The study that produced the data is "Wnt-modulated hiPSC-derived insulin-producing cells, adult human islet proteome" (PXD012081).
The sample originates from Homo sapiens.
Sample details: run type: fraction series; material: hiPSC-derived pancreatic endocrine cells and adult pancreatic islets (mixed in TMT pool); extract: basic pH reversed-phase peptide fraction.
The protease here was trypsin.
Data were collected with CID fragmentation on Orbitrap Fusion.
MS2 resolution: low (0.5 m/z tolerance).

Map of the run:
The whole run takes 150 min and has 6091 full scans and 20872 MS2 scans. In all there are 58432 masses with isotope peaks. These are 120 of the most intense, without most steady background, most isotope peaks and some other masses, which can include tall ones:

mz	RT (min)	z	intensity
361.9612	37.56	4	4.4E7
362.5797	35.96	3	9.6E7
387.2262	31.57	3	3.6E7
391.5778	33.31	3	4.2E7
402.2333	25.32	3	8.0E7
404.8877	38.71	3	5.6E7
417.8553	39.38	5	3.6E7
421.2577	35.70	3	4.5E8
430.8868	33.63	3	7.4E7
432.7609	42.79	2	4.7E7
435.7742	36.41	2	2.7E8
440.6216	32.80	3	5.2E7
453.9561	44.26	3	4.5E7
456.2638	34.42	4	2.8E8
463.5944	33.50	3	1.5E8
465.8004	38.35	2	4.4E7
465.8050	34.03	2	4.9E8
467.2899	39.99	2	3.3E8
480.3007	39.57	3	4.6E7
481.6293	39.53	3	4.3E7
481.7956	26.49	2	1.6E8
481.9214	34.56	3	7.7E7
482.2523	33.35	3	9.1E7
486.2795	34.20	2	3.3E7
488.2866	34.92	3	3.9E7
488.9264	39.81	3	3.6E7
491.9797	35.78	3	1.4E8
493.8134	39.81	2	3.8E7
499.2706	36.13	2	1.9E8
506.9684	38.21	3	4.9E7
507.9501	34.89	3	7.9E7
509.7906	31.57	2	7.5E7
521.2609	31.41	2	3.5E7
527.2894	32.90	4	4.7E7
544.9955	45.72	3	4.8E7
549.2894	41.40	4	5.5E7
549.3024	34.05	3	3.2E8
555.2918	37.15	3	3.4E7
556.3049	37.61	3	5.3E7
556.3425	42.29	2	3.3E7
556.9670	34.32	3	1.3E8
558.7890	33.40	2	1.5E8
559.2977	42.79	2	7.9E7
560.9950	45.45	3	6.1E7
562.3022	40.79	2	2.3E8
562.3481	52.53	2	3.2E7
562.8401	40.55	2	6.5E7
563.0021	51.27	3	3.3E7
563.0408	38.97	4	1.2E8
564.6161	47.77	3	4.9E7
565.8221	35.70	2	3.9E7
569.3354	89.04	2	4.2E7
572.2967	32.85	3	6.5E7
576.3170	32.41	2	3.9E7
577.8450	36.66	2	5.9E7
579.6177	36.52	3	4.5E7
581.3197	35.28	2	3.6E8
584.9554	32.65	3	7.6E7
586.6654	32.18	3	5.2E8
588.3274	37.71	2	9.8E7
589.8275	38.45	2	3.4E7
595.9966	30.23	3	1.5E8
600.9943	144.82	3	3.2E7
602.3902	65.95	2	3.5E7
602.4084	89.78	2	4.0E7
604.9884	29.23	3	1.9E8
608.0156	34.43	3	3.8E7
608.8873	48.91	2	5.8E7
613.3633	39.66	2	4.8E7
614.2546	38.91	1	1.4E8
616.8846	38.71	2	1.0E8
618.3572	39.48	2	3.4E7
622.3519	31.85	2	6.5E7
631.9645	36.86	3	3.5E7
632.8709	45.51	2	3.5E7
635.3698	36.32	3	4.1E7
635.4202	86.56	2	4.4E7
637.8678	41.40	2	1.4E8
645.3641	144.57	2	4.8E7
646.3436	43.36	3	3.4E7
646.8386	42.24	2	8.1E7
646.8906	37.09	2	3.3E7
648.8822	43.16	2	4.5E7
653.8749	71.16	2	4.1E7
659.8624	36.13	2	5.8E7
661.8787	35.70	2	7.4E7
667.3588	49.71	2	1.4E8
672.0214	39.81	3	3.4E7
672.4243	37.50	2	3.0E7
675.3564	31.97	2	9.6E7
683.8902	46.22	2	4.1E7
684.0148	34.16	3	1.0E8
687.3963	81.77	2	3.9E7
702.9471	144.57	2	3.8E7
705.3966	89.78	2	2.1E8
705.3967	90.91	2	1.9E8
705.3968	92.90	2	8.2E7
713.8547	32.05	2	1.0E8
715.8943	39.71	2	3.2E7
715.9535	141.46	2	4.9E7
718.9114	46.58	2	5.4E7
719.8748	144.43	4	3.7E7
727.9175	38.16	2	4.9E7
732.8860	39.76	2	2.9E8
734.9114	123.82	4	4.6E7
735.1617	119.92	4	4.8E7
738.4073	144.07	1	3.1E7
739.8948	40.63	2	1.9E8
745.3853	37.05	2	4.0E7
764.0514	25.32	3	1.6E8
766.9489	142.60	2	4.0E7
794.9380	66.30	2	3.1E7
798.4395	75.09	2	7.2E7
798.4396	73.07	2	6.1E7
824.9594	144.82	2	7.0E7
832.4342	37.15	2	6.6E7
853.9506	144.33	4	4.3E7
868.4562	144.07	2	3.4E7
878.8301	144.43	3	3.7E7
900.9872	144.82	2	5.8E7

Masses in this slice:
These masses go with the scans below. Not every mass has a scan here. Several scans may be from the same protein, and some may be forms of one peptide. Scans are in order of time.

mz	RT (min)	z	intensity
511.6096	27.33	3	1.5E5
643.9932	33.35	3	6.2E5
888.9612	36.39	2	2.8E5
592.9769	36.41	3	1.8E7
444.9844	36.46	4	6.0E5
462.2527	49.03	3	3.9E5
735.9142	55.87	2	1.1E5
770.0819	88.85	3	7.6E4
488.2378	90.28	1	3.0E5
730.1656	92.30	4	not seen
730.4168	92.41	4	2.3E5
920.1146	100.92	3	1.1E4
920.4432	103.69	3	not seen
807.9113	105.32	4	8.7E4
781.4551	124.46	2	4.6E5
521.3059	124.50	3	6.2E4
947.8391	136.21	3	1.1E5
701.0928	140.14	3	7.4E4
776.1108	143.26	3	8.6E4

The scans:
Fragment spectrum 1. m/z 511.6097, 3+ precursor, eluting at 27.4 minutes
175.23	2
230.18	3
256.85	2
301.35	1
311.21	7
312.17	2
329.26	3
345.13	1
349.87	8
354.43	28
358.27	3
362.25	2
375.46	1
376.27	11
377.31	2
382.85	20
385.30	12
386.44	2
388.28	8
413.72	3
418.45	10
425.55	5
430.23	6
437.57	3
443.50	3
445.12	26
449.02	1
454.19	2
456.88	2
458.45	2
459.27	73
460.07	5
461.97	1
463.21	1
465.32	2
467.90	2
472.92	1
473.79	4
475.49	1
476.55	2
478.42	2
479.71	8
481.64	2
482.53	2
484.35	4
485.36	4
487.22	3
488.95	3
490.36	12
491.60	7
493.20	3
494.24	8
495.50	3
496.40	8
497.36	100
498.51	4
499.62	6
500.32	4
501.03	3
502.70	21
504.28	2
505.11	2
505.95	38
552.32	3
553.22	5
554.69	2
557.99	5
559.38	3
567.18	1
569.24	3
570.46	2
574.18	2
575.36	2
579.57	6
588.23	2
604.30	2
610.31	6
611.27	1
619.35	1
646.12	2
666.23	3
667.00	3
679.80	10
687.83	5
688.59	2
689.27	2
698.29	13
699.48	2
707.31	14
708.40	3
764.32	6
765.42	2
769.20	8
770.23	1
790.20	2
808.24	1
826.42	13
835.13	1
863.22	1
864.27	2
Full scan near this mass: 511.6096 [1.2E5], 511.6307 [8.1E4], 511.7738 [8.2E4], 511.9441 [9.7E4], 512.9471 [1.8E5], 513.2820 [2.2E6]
First choice: [TMT6plex]-AGPGGEAGPGGALHR (0.99)
Explained peaks: 349.87 = b6++, 358.27 = b2, 376.27 = b7-H2O++, 382.85 = y8++, 385.30 = b7++, 418.45 = y9++, 494.24 = b4-H2O, 502.70 = y11-NH3++ or y11-H2O++, 505.95 = precursor-H2O+++, 553.22 = y5, 569.24 = b5, 610.31 = y6, 611.27 = y6 isotope, 679.80 = b14++, 698.29 = b6, 699.48 = b6 isotope, 707.31 = y7, 708.40 = y7 isotope, 764.32 = y8, 765.42 = y8 isotope, 826.42 = b8

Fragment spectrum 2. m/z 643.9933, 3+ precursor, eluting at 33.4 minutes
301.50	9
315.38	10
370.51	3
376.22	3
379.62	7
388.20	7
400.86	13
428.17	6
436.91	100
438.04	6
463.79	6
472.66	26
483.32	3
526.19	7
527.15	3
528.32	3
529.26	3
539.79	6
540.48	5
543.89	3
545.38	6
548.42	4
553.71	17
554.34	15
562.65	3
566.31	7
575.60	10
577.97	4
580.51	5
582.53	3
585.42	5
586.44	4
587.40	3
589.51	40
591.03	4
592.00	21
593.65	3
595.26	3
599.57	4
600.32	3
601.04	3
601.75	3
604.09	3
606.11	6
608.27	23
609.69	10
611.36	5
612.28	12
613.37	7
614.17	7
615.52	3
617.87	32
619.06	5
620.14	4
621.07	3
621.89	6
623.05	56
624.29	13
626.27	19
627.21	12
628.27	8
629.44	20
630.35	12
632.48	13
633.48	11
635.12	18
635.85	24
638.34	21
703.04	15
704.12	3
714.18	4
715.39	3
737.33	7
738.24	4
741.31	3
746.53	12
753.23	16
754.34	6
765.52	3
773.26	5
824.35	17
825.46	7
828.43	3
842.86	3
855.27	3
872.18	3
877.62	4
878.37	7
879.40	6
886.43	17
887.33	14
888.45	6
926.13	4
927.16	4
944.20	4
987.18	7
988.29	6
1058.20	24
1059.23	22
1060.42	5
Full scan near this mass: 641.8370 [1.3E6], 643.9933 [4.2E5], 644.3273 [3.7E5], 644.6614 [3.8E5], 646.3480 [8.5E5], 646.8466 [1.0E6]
First choice: [TMT6plex]-RNEQDAYAINSYTR (0.99)
Explained peaks: 315.38 = b3++, 436.91 = b5++, 526.19 = y4, 527.15 = y4 isotope, 553.71 = b7++, 589.51 = b8++, 612.28 = b3-NH3, 629.44 = b3, 703.04 = b10++, 746.53 = b11++, 753.23 = y6, 754.34 = y6 isotope, 824.35 = y7, 825.46 = y7 isotope

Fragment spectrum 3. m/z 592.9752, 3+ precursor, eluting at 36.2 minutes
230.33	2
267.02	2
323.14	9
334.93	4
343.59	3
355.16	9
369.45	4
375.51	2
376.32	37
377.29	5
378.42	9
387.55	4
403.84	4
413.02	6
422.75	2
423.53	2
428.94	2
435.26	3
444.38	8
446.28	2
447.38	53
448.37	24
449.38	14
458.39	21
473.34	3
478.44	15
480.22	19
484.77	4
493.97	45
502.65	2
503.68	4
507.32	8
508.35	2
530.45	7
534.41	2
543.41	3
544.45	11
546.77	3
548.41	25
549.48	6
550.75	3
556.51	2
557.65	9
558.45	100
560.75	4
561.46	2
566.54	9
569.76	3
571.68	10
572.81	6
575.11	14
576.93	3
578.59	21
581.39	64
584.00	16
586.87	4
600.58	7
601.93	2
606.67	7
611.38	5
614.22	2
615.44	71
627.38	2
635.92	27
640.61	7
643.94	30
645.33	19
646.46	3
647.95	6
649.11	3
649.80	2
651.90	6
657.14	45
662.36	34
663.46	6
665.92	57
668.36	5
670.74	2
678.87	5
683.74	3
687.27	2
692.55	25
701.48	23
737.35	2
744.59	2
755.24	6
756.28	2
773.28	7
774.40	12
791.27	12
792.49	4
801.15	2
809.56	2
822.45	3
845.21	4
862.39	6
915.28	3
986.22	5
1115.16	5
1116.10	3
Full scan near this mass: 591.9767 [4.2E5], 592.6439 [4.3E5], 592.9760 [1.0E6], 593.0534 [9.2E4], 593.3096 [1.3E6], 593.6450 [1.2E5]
First choice: [TMT6plex]-IHMGSC[Carbamidomethyl]AENTAK[TMT6plex] (0.99)
Explained peaks: 376.32 = y1, 377.29 = y1 isotope, 378.42 = b5++, 447.38 = y2, 458.39 = b6++, 480.22 = b2, 493.97 = b7++, 548.41 = y3, 549.48 = y3 isotope, 558.45 = b8++, 584.00 = y9++, 611.38 = b3, 615.44 = b9++, 645.33 = y4-NH3, 646.46 = y4-NH3 isotope, 662.36 = y4, 663.46 = y4 isotope, 665.92 = b10++, 668.36 = b4, 692.55 = b11-H2O++, 701.48 = b11++, 774.40 = y5-NH3, 791.27 = y5, 862.39 = y6

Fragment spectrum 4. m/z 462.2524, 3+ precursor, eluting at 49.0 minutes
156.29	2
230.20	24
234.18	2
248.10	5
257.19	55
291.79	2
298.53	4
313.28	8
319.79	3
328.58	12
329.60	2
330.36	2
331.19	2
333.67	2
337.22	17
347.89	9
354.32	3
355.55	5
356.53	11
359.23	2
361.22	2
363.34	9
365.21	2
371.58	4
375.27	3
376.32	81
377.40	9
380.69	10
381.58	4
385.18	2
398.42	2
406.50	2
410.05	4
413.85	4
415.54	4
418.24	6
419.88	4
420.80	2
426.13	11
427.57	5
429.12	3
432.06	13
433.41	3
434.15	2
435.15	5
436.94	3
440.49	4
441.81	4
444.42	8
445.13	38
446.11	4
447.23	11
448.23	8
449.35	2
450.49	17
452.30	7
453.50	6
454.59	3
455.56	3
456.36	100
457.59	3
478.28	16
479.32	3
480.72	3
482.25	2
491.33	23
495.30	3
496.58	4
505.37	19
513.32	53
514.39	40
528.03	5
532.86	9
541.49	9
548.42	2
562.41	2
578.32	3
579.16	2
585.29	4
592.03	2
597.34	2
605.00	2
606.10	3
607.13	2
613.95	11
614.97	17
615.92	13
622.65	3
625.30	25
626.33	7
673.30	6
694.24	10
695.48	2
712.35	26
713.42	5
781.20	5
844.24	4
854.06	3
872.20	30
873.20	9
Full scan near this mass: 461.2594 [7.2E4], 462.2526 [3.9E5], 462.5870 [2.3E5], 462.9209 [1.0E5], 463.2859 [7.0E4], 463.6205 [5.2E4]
First choice: [TMT6plex]-TFFSC[Carbamidomethyl]HK[TMT6plex] (0.99)
Explained peaks: 257.19 = y2++, 331.19 = b1, 337.22 = y3++, 347.89 = b4-H2O++, 356.53 = b4++, 359.23 = y1-NH3, 376.32 = y1, 377.40 = y1 isotope, 380.69 = y4++, 456.36 = precursor-H2O+++, 478.28 = b2, 479.32 = b2 isotope, 495.30 = y2-H2O, 505.37 = b6++, 513.32 = y2, 597.34 = a3, 625.30 = b3, 626.33 = b3 isotope, 673.30 = y3, 712.35 = b4, 713.42 = b4 isotope

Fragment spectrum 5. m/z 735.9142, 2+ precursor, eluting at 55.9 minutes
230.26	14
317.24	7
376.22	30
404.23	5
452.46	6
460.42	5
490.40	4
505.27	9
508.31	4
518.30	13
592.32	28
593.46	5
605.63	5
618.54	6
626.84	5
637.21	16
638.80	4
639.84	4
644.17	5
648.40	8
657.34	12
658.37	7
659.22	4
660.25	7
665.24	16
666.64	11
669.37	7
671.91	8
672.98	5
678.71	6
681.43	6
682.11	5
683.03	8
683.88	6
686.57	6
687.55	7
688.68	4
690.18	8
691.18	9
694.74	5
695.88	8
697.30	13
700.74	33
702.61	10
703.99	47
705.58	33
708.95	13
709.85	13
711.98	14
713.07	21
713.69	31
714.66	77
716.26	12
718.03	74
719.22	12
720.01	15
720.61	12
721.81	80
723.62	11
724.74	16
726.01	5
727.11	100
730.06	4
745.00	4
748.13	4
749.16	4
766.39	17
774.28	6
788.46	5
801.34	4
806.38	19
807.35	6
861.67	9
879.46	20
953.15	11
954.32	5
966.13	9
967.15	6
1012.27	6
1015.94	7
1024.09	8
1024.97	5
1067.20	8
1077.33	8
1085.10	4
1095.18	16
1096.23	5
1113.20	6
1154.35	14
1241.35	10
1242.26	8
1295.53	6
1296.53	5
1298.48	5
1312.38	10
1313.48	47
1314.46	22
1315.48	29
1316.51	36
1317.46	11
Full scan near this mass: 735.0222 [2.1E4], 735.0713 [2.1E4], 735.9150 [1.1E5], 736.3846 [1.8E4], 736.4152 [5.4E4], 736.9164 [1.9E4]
First choice: [TMT6plex]-SSNFTLSEK[TMT6plex] (0.99)
Explained peaks: 317.24 = b1, 376.22 = y1 or a2, 404.23 = b2, 505.27 = y2, 518.30 = b3, 592.32 = y3, 593.46 = y3 isotope, 665.24 = b4, 705.58 = y4, 727.11 = precursor-H2O++, 766.39 = b5, 788.46 = y5-H2O, 806.38 = y5, 807.35 = y5 isotope, 879.46 = b6

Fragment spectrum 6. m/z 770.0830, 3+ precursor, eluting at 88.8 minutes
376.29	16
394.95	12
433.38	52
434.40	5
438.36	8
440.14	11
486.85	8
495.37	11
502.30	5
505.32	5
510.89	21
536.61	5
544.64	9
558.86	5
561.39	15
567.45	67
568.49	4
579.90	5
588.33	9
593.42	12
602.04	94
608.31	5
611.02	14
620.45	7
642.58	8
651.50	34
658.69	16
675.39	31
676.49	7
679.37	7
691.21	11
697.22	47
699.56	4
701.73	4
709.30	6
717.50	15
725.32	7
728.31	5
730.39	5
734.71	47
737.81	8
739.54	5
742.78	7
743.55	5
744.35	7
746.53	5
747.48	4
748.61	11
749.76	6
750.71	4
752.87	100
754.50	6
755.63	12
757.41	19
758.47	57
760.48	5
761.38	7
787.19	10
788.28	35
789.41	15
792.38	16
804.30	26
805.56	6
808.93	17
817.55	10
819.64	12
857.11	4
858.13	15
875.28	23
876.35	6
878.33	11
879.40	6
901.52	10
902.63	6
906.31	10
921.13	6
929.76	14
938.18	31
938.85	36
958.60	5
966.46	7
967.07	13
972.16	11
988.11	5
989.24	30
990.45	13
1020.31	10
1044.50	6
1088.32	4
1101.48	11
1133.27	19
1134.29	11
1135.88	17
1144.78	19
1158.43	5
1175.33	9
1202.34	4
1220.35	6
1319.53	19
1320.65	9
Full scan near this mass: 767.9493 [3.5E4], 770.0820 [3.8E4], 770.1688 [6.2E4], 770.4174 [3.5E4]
First choice: [TMT6plex]-TYNALNNLSVNAENQGK[TMT6plex] (0.99)
Explained peaks: 376.29 = y1, 433.38 = y2, 434.40 = y2 isotope, 495.37 = y7++, 544.64 = y8++, 561.39 = y3, 567.45 = b8++, 588.33 = y9++, 608.31 = b3, 611.02 = b9++, 651.50 = b10-H2O++, 675.39 = y4, 676.49 = y4 isotope, 679.37 = b4, 701.73 = y11++, 717.50 = b11++, 752.87 = b12++, 758.47 = y12++, 787.19 = y5-NH3, 792.38 = b5, 804.30 = y5, 817.55 = b13++, 875.28 = y6, 876.35 = y6 isotope, 878.33 = a6, 906.31 = b6, 938.85 = b15++, 967.07 = b16++, 989.24 = y7 or y16++, 1020.31 = b7, 1088.32 = y8, 1175.33 = y9, 1319.53 = b10, 1320.65 = b10 isotope

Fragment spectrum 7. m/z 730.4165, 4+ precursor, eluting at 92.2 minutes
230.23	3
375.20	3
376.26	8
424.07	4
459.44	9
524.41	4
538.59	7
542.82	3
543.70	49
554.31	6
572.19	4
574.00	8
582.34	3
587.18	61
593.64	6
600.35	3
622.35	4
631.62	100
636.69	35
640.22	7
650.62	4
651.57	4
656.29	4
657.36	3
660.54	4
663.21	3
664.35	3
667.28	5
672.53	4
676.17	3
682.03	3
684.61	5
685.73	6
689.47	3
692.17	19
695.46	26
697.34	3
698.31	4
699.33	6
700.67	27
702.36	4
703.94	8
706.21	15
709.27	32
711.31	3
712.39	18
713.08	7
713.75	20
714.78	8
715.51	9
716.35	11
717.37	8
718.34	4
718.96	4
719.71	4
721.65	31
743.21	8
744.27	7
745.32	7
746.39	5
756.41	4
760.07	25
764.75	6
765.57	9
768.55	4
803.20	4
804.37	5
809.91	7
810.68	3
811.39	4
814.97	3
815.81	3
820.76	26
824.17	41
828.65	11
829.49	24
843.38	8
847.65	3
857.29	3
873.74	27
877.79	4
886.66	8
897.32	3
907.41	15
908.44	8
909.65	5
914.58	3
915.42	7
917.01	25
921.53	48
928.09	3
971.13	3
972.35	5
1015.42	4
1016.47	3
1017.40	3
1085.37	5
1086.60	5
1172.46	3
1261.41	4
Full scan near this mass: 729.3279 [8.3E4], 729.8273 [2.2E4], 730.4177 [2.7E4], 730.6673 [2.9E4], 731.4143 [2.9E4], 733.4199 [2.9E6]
First choice: [TMT6plex]-TRELQSMADQEQVSPAAIK[TMT6plex]K[TMT6plex] selected as M+1 (0.98)
Explained peaks: 376.26 = y1, 459.44 = y4++ or a2, 543.70 = y6++, 574.00 = b8++, 587.18 = y7++, 631.62 = b9++, 636.69 = y8++, 695.46 = b10++, 700.67 = y9++, 712.39 = b4-NH3, 715.51 = y2-H2O, 760.07 = b11++, 824.17 = b12++, 828.65 = y3-H2O, 873.74 = b13++, 886.66 = y12++, 917.01 = b14++

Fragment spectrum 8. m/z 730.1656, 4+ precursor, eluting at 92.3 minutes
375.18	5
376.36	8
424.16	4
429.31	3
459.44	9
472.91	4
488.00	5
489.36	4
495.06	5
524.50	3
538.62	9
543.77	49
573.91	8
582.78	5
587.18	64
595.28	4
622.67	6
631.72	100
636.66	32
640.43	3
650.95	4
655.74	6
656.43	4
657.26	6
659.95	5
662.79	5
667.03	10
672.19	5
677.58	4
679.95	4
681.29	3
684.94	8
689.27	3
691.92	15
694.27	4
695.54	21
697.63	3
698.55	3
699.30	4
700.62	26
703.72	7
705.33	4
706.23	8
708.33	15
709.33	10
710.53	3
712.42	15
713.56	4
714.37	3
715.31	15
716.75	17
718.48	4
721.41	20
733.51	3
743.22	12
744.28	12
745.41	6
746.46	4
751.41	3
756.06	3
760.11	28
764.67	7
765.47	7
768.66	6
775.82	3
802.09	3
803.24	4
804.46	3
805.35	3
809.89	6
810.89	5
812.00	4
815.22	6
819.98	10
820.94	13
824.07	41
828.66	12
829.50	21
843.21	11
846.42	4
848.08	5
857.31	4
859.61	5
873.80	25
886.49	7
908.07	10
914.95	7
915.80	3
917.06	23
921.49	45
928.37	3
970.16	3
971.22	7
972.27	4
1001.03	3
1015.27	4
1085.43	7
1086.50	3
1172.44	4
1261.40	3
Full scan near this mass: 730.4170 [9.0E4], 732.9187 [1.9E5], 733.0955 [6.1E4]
First choice: [TMT6plex]-TRELQSMADQEQVSPAAIK[TMT6plex]K[TMT6plex] (0.99)
Explained peaks: 376.36 = y1, 459.44 = y4++ or a2, 538.62 = b7++, 543.77 = y6++, 573.91 = b8++, 587.18 = y7++, 631.72 = b9++, 636.66 = y8++, 695.54 = b10++, 700.62 = y9++, 712.42 = b4-NH3, 713.56 = b4-NH3 isotope, 733.51 = y2, 760.11 = b11++, 819.98 = y11-H2O++, 824.07 = b12++, 873.80 = b13++, 908.07 = b14-H2O++, 917.06 = b14++

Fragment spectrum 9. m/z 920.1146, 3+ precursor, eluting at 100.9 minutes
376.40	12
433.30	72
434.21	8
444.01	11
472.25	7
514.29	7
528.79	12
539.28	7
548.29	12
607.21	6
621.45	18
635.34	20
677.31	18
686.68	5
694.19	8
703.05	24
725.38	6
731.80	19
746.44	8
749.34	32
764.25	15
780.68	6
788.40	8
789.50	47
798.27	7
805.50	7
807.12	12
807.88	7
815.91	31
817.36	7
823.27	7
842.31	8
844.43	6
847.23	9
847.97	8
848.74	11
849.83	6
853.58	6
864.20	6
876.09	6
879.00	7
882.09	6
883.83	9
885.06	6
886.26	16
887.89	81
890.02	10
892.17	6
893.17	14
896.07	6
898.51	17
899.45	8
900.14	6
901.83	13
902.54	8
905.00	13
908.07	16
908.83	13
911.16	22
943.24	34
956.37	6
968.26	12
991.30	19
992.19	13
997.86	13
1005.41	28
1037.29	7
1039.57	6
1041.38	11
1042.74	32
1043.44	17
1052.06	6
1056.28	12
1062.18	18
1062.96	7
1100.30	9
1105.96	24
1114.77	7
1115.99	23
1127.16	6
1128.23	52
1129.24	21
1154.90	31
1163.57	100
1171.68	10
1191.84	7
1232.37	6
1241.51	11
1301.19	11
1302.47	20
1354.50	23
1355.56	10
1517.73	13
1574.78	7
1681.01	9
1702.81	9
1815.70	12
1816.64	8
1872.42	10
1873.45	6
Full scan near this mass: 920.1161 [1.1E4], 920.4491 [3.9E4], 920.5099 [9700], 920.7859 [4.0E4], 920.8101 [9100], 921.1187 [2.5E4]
First choice: [TMT6plex]-GNLYSFGC[Carbamidomethyl]PEYGQLGHNSDGK[TMT6plex] (0.99)
Explained peaks: 376.40 = y1, 433.30 = y2, 434.21 = y2 isotope, 472.25 = y7++, 514.29 = b3, 528.79 = y8++, 548.29 = y3, 621.45 = y10++, 635.34 = y4, 677.31 = b4, 703.05 = y11++, 746.44 = b5-H2O, 749.34 = y5, 764.25 = b5, 815.91 = y13++, 886.26 = y6, 896.07 = y14++, 943.24 = y7, 968.26 = b7, 997.86 = y16++, 1005.41 = b16++, 1039.57 = y8-NH3, 1041.38 = y17++, 1056.28 = y8, 1105.96 = b18++, 1128.23 = b8, 1129.24 = b8 isotope, 1154.90 = b19-H2O++ or b19-NH3++, 1163.57 = b19++, 1191.84 = b20++, 1241.51 = y10, 1354.50 = b10, 1355.56 = b10 isotope, 1517.73 = b11, 1574.78 = b12, 1702.81 = b13, 1815.70 = b14, 1816.64 = b14 isotope

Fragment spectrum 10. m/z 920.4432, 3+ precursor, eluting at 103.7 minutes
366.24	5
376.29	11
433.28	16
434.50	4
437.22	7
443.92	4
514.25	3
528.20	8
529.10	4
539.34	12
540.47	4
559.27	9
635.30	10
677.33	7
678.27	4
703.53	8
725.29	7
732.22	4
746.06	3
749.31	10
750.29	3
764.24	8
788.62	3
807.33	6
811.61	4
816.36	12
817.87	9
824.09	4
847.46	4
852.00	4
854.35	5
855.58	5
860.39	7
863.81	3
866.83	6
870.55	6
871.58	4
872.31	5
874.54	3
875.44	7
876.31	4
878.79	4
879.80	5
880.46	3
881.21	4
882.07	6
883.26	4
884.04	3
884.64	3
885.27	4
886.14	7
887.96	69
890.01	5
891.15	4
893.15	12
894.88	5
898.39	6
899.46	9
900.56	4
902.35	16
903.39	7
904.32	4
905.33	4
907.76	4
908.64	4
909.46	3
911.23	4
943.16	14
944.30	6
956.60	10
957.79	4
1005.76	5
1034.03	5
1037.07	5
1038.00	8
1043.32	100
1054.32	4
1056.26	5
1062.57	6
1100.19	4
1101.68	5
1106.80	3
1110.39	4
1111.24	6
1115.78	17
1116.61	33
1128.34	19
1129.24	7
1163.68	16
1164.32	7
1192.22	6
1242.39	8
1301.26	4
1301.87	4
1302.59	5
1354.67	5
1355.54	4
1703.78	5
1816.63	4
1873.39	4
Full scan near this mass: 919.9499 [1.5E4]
Relative to scan 9, the neutral mass is about 0.99 Da heavier. The peaks in common include that scan's b19++, y1, y2, y4, y5, y7, y11++ and y13++.
First choice: [TMT6plex]-GNLYSFGC[Carbamidomethyl]PEYGQ[Deamidated]LGHNSDGK[TMT6plex] (0.90)
Explained peaks: 376.29 = y1, 433.28 = y2, 514.25 = b3, 635.30 = y4, 677.33 = b4, 678.27 = b4 isotope, 703.53 = y11++, 749.31 = y5, 764.24 = b5, 816.36 = y13++, 911.23 = b6, 943.16 = y7, 944.30 = y7 isotope, 1110.39 = b8-H2O, 1128.34 = b8, 1129.24 = b8 isotope, 1163.68 = b19++, 1242.39 = y10, 1354.67 = b10, 1355.54 = b10 isotope, 1703.78 = b13, 1816.63 = b14

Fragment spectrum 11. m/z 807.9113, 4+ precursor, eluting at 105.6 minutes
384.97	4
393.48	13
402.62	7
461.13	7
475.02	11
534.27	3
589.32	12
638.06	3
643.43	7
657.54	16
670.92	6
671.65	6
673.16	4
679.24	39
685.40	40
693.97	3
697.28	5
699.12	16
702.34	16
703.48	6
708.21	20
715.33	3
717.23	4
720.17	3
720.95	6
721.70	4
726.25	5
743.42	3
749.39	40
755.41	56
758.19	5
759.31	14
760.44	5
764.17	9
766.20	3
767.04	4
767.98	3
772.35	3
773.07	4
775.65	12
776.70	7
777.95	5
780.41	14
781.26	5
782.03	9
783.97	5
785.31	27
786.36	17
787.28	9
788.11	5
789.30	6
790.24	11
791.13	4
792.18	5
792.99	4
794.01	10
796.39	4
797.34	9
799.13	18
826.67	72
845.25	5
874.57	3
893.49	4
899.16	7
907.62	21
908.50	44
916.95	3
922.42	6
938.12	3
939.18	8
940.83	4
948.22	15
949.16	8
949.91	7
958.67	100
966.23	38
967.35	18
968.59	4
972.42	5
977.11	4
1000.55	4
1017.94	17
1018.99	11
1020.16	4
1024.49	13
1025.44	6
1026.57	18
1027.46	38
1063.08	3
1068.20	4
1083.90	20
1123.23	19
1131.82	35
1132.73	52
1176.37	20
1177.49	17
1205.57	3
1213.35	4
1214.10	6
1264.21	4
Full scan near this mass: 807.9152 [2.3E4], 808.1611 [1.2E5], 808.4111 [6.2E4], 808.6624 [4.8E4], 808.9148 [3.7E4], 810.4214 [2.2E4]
First choice: [TMT6plex]-AC[Carbamidomethyl]QLTYPLHTYPK[TMT6plex]EEELYAC[Carbamidomethyl]QR (0.99)
Explained peaks: 461.13 = b2, 657.54 = b9++, 702.34 = b4, 703.48 = b4 isotope, 764.17 = b15+++, 780.41 = b11-H2O++, 785.31 = b5-H2O, 786.36 = b5-H2O isotope, 789.30 = b11++, 826.67 = y11++, 907.62 = y12++, 939.18 = y7, 948.22 = b6-H2O, 949.16 = b6-H2O isotope, 958.67 = y13++, 966.23 = b6, 967.35 = b6 isotope, 1017.94 = y14-H2O++, 1027.46 = y14++, 1068.20 = y8, 1083.90 = y15++, 1131.82 = y16++, 1176.37 = b8, 1177.49 = b8 isotope

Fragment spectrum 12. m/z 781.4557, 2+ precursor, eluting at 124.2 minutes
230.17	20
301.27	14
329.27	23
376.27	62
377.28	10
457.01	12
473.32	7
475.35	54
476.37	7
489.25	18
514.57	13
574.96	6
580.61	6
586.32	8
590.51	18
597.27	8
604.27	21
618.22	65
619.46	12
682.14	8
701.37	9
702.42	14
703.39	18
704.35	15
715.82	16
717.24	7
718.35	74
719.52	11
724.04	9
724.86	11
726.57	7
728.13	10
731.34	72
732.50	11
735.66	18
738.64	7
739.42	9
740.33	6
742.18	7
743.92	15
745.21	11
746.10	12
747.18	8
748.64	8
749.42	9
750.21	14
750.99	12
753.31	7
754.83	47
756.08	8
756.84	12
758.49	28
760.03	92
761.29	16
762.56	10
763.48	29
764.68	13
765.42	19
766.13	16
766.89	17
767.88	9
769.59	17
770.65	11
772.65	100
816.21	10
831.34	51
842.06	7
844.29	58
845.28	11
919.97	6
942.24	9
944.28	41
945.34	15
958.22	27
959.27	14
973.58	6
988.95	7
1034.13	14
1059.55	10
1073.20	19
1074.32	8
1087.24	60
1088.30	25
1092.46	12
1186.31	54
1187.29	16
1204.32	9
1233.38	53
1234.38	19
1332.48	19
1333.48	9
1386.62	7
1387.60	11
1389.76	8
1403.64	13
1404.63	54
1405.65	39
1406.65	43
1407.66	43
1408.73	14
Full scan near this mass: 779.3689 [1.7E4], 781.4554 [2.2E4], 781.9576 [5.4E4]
First choice: [TMT6plex]-VC[Carbamidomethyl]ELINEVK[TMT6plex] (0.99)
Explained peaks: 329.27 = b1, 376.27 = y1, 377.28 = y1 isotope, 475.35 = y2, 476.37 = y2 isotope, 489.25 = b2, 586.32 = y3-H2O, 604.27 = y3, 618.22 = b3, 718.35 = y4, 719.52 = y4 isotope, 731.34 = b4, 732.50 = b4 isotope, 772.65 = precursor-H2O++, 831.34 = y5, 844.29 = b5, 845.28 = b5 isotope, 944.28 = y6, 945.34 = y6 isotope, 958.22 = b6, 959.27 = b6 isotope, 1087.24 = b7, 1088.30 = b7 isotope, 1186.31 = b8, 1187.29 = b8 isotope, 1233.38 = y8, 1234.38 = y8 isotope

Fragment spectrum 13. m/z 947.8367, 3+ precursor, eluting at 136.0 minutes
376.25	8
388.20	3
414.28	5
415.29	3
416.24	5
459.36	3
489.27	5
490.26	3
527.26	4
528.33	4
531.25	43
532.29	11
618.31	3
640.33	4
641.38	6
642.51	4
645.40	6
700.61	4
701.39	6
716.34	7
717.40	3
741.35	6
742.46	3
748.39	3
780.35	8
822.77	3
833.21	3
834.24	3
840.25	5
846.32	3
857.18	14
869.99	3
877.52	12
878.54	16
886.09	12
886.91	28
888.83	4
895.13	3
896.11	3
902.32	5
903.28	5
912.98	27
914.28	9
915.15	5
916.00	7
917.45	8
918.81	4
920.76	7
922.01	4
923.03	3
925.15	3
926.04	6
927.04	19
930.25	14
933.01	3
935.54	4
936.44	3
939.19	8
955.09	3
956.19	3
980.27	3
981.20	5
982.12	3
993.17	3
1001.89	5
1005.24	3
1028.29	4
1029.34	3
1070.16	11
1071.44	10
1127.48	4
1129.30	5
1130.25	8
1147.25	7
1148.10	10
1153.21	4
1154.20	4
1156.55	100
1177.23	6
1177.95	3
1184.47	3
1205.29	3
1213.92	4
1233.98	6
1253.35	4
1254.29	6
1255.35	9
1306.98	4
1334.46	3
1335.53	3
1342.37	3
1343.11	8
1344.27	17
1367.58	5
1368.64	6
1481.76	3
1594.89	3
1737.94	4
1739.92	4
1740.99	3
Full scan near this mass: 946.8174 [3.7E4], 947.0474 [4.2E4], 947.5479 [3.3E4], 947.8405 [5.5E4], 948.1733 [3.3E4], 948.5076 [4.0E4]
First choice: [TMT6plex]-GEDPLVDDQNERDINSVAGVLK[TMT6plex] (0.99)
Explained peaks: 376.25 = y1, 388.20 = a2, 416.24 = b2, 489.27 = y2, 531.25 = b3, 532.29 = b3 isotope, 645.40 = y4, 716.34 = y5, 717.40 = y5 isotope, 741.35 = b5, 742.46 = b5 isotope, 857.18 = b13++, 877.52 = y14-H2O++, 886.91 = y14++, 1127.48 = b19++, 1156.55 = y19++, 1177.23 = b20++

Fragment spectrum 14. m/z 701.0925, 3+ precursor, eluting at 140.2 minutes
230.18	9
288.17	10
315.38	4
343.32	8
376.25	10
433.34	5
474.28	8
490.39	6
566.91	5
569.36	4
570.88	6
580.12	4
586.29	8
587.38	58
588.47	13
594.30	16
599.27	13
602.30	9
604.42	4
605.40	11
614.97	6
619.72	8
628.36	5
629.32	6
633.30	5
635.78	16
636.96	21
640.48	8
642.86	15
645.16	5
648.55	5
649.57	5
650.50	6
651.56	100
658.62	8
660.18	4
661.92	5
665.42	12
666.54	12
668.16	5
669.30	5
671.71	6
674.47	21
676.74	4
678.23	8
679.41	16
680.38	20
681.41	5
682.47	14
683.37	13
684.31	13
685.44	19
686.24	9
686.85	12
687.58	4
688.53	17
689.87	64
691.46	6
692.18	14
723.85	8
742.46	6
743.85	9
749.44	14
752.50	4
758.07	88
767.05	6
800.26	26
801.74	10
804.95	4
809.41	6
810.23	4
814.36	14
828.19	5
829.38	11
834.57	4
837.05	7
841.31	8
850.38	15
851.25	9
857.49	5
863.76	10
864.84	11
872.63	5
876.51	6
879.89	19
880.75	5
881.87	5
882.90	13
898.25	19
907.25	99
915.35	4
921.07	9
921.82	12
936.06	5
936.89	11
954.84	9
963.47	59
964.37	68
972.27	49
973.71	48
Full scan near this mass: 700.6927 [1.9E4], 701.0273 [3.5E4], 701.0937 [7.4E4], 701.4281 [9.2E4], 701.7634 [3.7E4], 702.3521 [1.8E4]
First choice: [TMT6plex]-LMLLEK[TMT6plex]DVNPGGK[TMT6plex] (0.99)
Explained peaks: 343.32 = b1, 376.25 = y1, 433.34 = y2, 474.28 = b2, 490.39 = y3, 587.38 = y4 or b3, 636.96 = y8++, 651.56 = b7++, 682.47 = b4-H2O, 758.07 = y10++ or b9++, 814.36 = y11++, 829.38 = b5, 863.76 = b12++, 879.89 = y12++

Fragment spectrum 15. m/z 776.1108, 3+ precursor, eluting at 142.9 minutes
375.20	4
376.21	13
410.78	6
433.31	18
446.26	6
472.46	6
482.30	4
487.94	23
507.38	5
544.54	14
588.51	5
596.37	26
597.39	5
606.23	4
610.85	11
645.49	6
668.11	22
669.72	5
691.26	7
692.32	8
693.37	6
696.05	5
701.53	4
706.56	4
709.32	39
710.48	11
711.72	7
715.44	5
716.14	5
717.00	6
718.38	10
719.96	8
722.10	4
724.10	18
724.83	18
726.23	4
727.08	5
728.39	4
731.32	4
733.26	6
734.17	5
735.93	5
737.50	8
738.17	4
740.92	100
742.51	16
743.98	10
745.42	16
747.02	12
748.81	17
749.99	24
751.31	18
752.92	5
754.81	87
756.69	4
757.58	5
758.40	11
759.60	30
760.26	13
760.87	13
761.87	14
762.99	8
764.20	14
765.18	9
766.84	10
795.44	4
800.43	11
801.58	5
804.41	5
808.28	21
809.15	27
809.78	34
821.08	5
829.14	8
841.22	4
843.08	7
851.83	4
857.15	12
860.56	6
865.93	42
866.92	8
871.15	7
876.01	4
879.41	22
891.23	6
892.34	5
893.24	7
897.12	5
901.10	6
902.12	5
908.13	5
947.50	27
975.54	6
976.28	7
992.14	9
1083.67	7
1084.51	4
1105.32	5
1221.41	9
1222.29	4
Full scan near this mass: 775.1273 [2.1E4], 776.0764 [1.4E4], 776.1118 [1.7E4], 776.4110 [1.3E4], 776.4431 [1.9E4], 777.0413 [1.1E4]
First choice: [TMT6plex]-DHPAVAATLN[Deamidated]NLAVLYGK[TMT6plex] (0.80); else [TMT6plex]-DHPAVAATLNN[Deamidated]LAVLYGK[TMT6plex] (0.10)
Explained peaks, assuming the first: 376.21 = y1, 433.31 = y2, 482.30 = b2, 596.37 = y3, 597.39 = y3 isotope, 610.85 = b10++, 668.11 = y10++ or b11++, 709.32 = y4, 710.48 = y4 isotope, 718.38 = y11++, 724.83 = b12++, 731.32 = b5-H2O, 759.60 = b13++, 800.43 = b14-H2O++, 808.28 = y5, 809.78 = b14++, 865.93 = b15++, 879.41 = y6, 947.50 = b16++, 1221.41 = y9, 1222.29 = y9 isotope

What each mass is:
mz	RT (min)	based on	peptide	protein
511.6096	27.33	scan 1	[TMT6plex]-AGPGGEAGPGGALHR	ZNF219
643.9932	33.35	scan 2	[TMT6plex]-RNEQDAYAINSYTR	ACAT1
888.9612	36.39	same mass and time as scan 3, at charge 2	[TMT6plex]-IHMGSC[Carbamidomethyl]AENTAK[TMT6plex]	ACAT1
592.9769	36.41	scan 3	[TMT6plex]-IHMGSC[Carbamidomethyl]AENTAK[TMT6plex]	ACAT1
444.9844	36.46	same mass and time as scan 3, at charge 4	[TMT6plex]-IHMGSC[Carbamidomethyl]AENTAK[TMT6plex]	ACAT1
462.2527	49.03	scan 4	[TMT6plex]-TFFSC[Carbamidomethyl]HK[TMT6plex]	SCPEP1
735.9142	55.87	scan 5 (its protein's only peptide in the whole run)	[TMT6plex]-SSNFTLSEK[TMT6plex]	FSBP (rests on one peptide)
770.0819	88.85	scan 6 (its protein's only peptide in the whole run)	[TMT6plex]-TYNALNNLSVNAENQGK[TMT6plex]	ARMCX1 (rests on one peptide)
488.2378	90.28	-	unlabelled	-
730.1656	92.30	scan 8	[TMT6plex]-TRELQSMADQEQVSPAAIK[TMT6plex]K[TMT6plex]	PYCR1
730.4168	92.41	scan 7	[TMT6plex]-TRELQSMADQEQVSPAAIK[TMT6plex]K[TMT6plex] selected as M+1	PYCR1
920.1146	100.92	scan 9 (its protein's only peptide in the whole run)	[TMT6plex]-GNLYSFGC[Carbamidomethyl]PEYGQLGHNSDGK[TMT6plex]	RCC2 (rests on one peptide)
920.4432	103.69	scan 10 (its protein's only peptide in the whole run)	[TMT6plex]-GNLYSFGC[Carbamidomethyl]PEYGQ[Deamidated]LGHNSDGK[TMT6plex]	RCC2 (rests on one peptide)
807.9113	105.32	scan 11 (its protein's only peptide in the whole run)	[TMT6plex]-AC[Carbamidomethyl]QLTYPLHTYPK[TMT6plex]EEELYAC[Carbamidomethyl]QR	TMEM59 (rests on one peptide)
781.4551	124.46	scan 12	[TMT6plex]-VC[Carbamidomethyl]ELINEVK[TMT6plex]	ZNF618
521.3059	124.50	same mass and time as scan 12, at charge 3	[TMT6plex]-VC[Carbamidomethyl]ELINEVK[TMT6plex]	ZNF618
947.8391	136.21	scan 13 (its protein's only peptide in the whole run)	[TMT6plex]-GEDPLVDDQNERDINSVAGVLK[TMT6plex]	SRGAP3 (rests on one peptide)
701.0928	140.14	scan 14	[TMT6plex]-LMLLEK[TMT6plex]DVNPGGK[TMT6plex]	SRRM2
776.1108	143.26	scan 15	[TMT6plex]-DHPAVAATLN[Deamidated]NLAVLYGK[TMT6plex] (site uncertain)	KLC1 (or a close relative)

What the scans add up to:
- Scans 2 and 3: 2 peptides of Acetyl-CoA acetyltransferase, mitochondrial (ACAT1, P24752). These scans cover residues 191-202 and 208-221 of its 427 residues.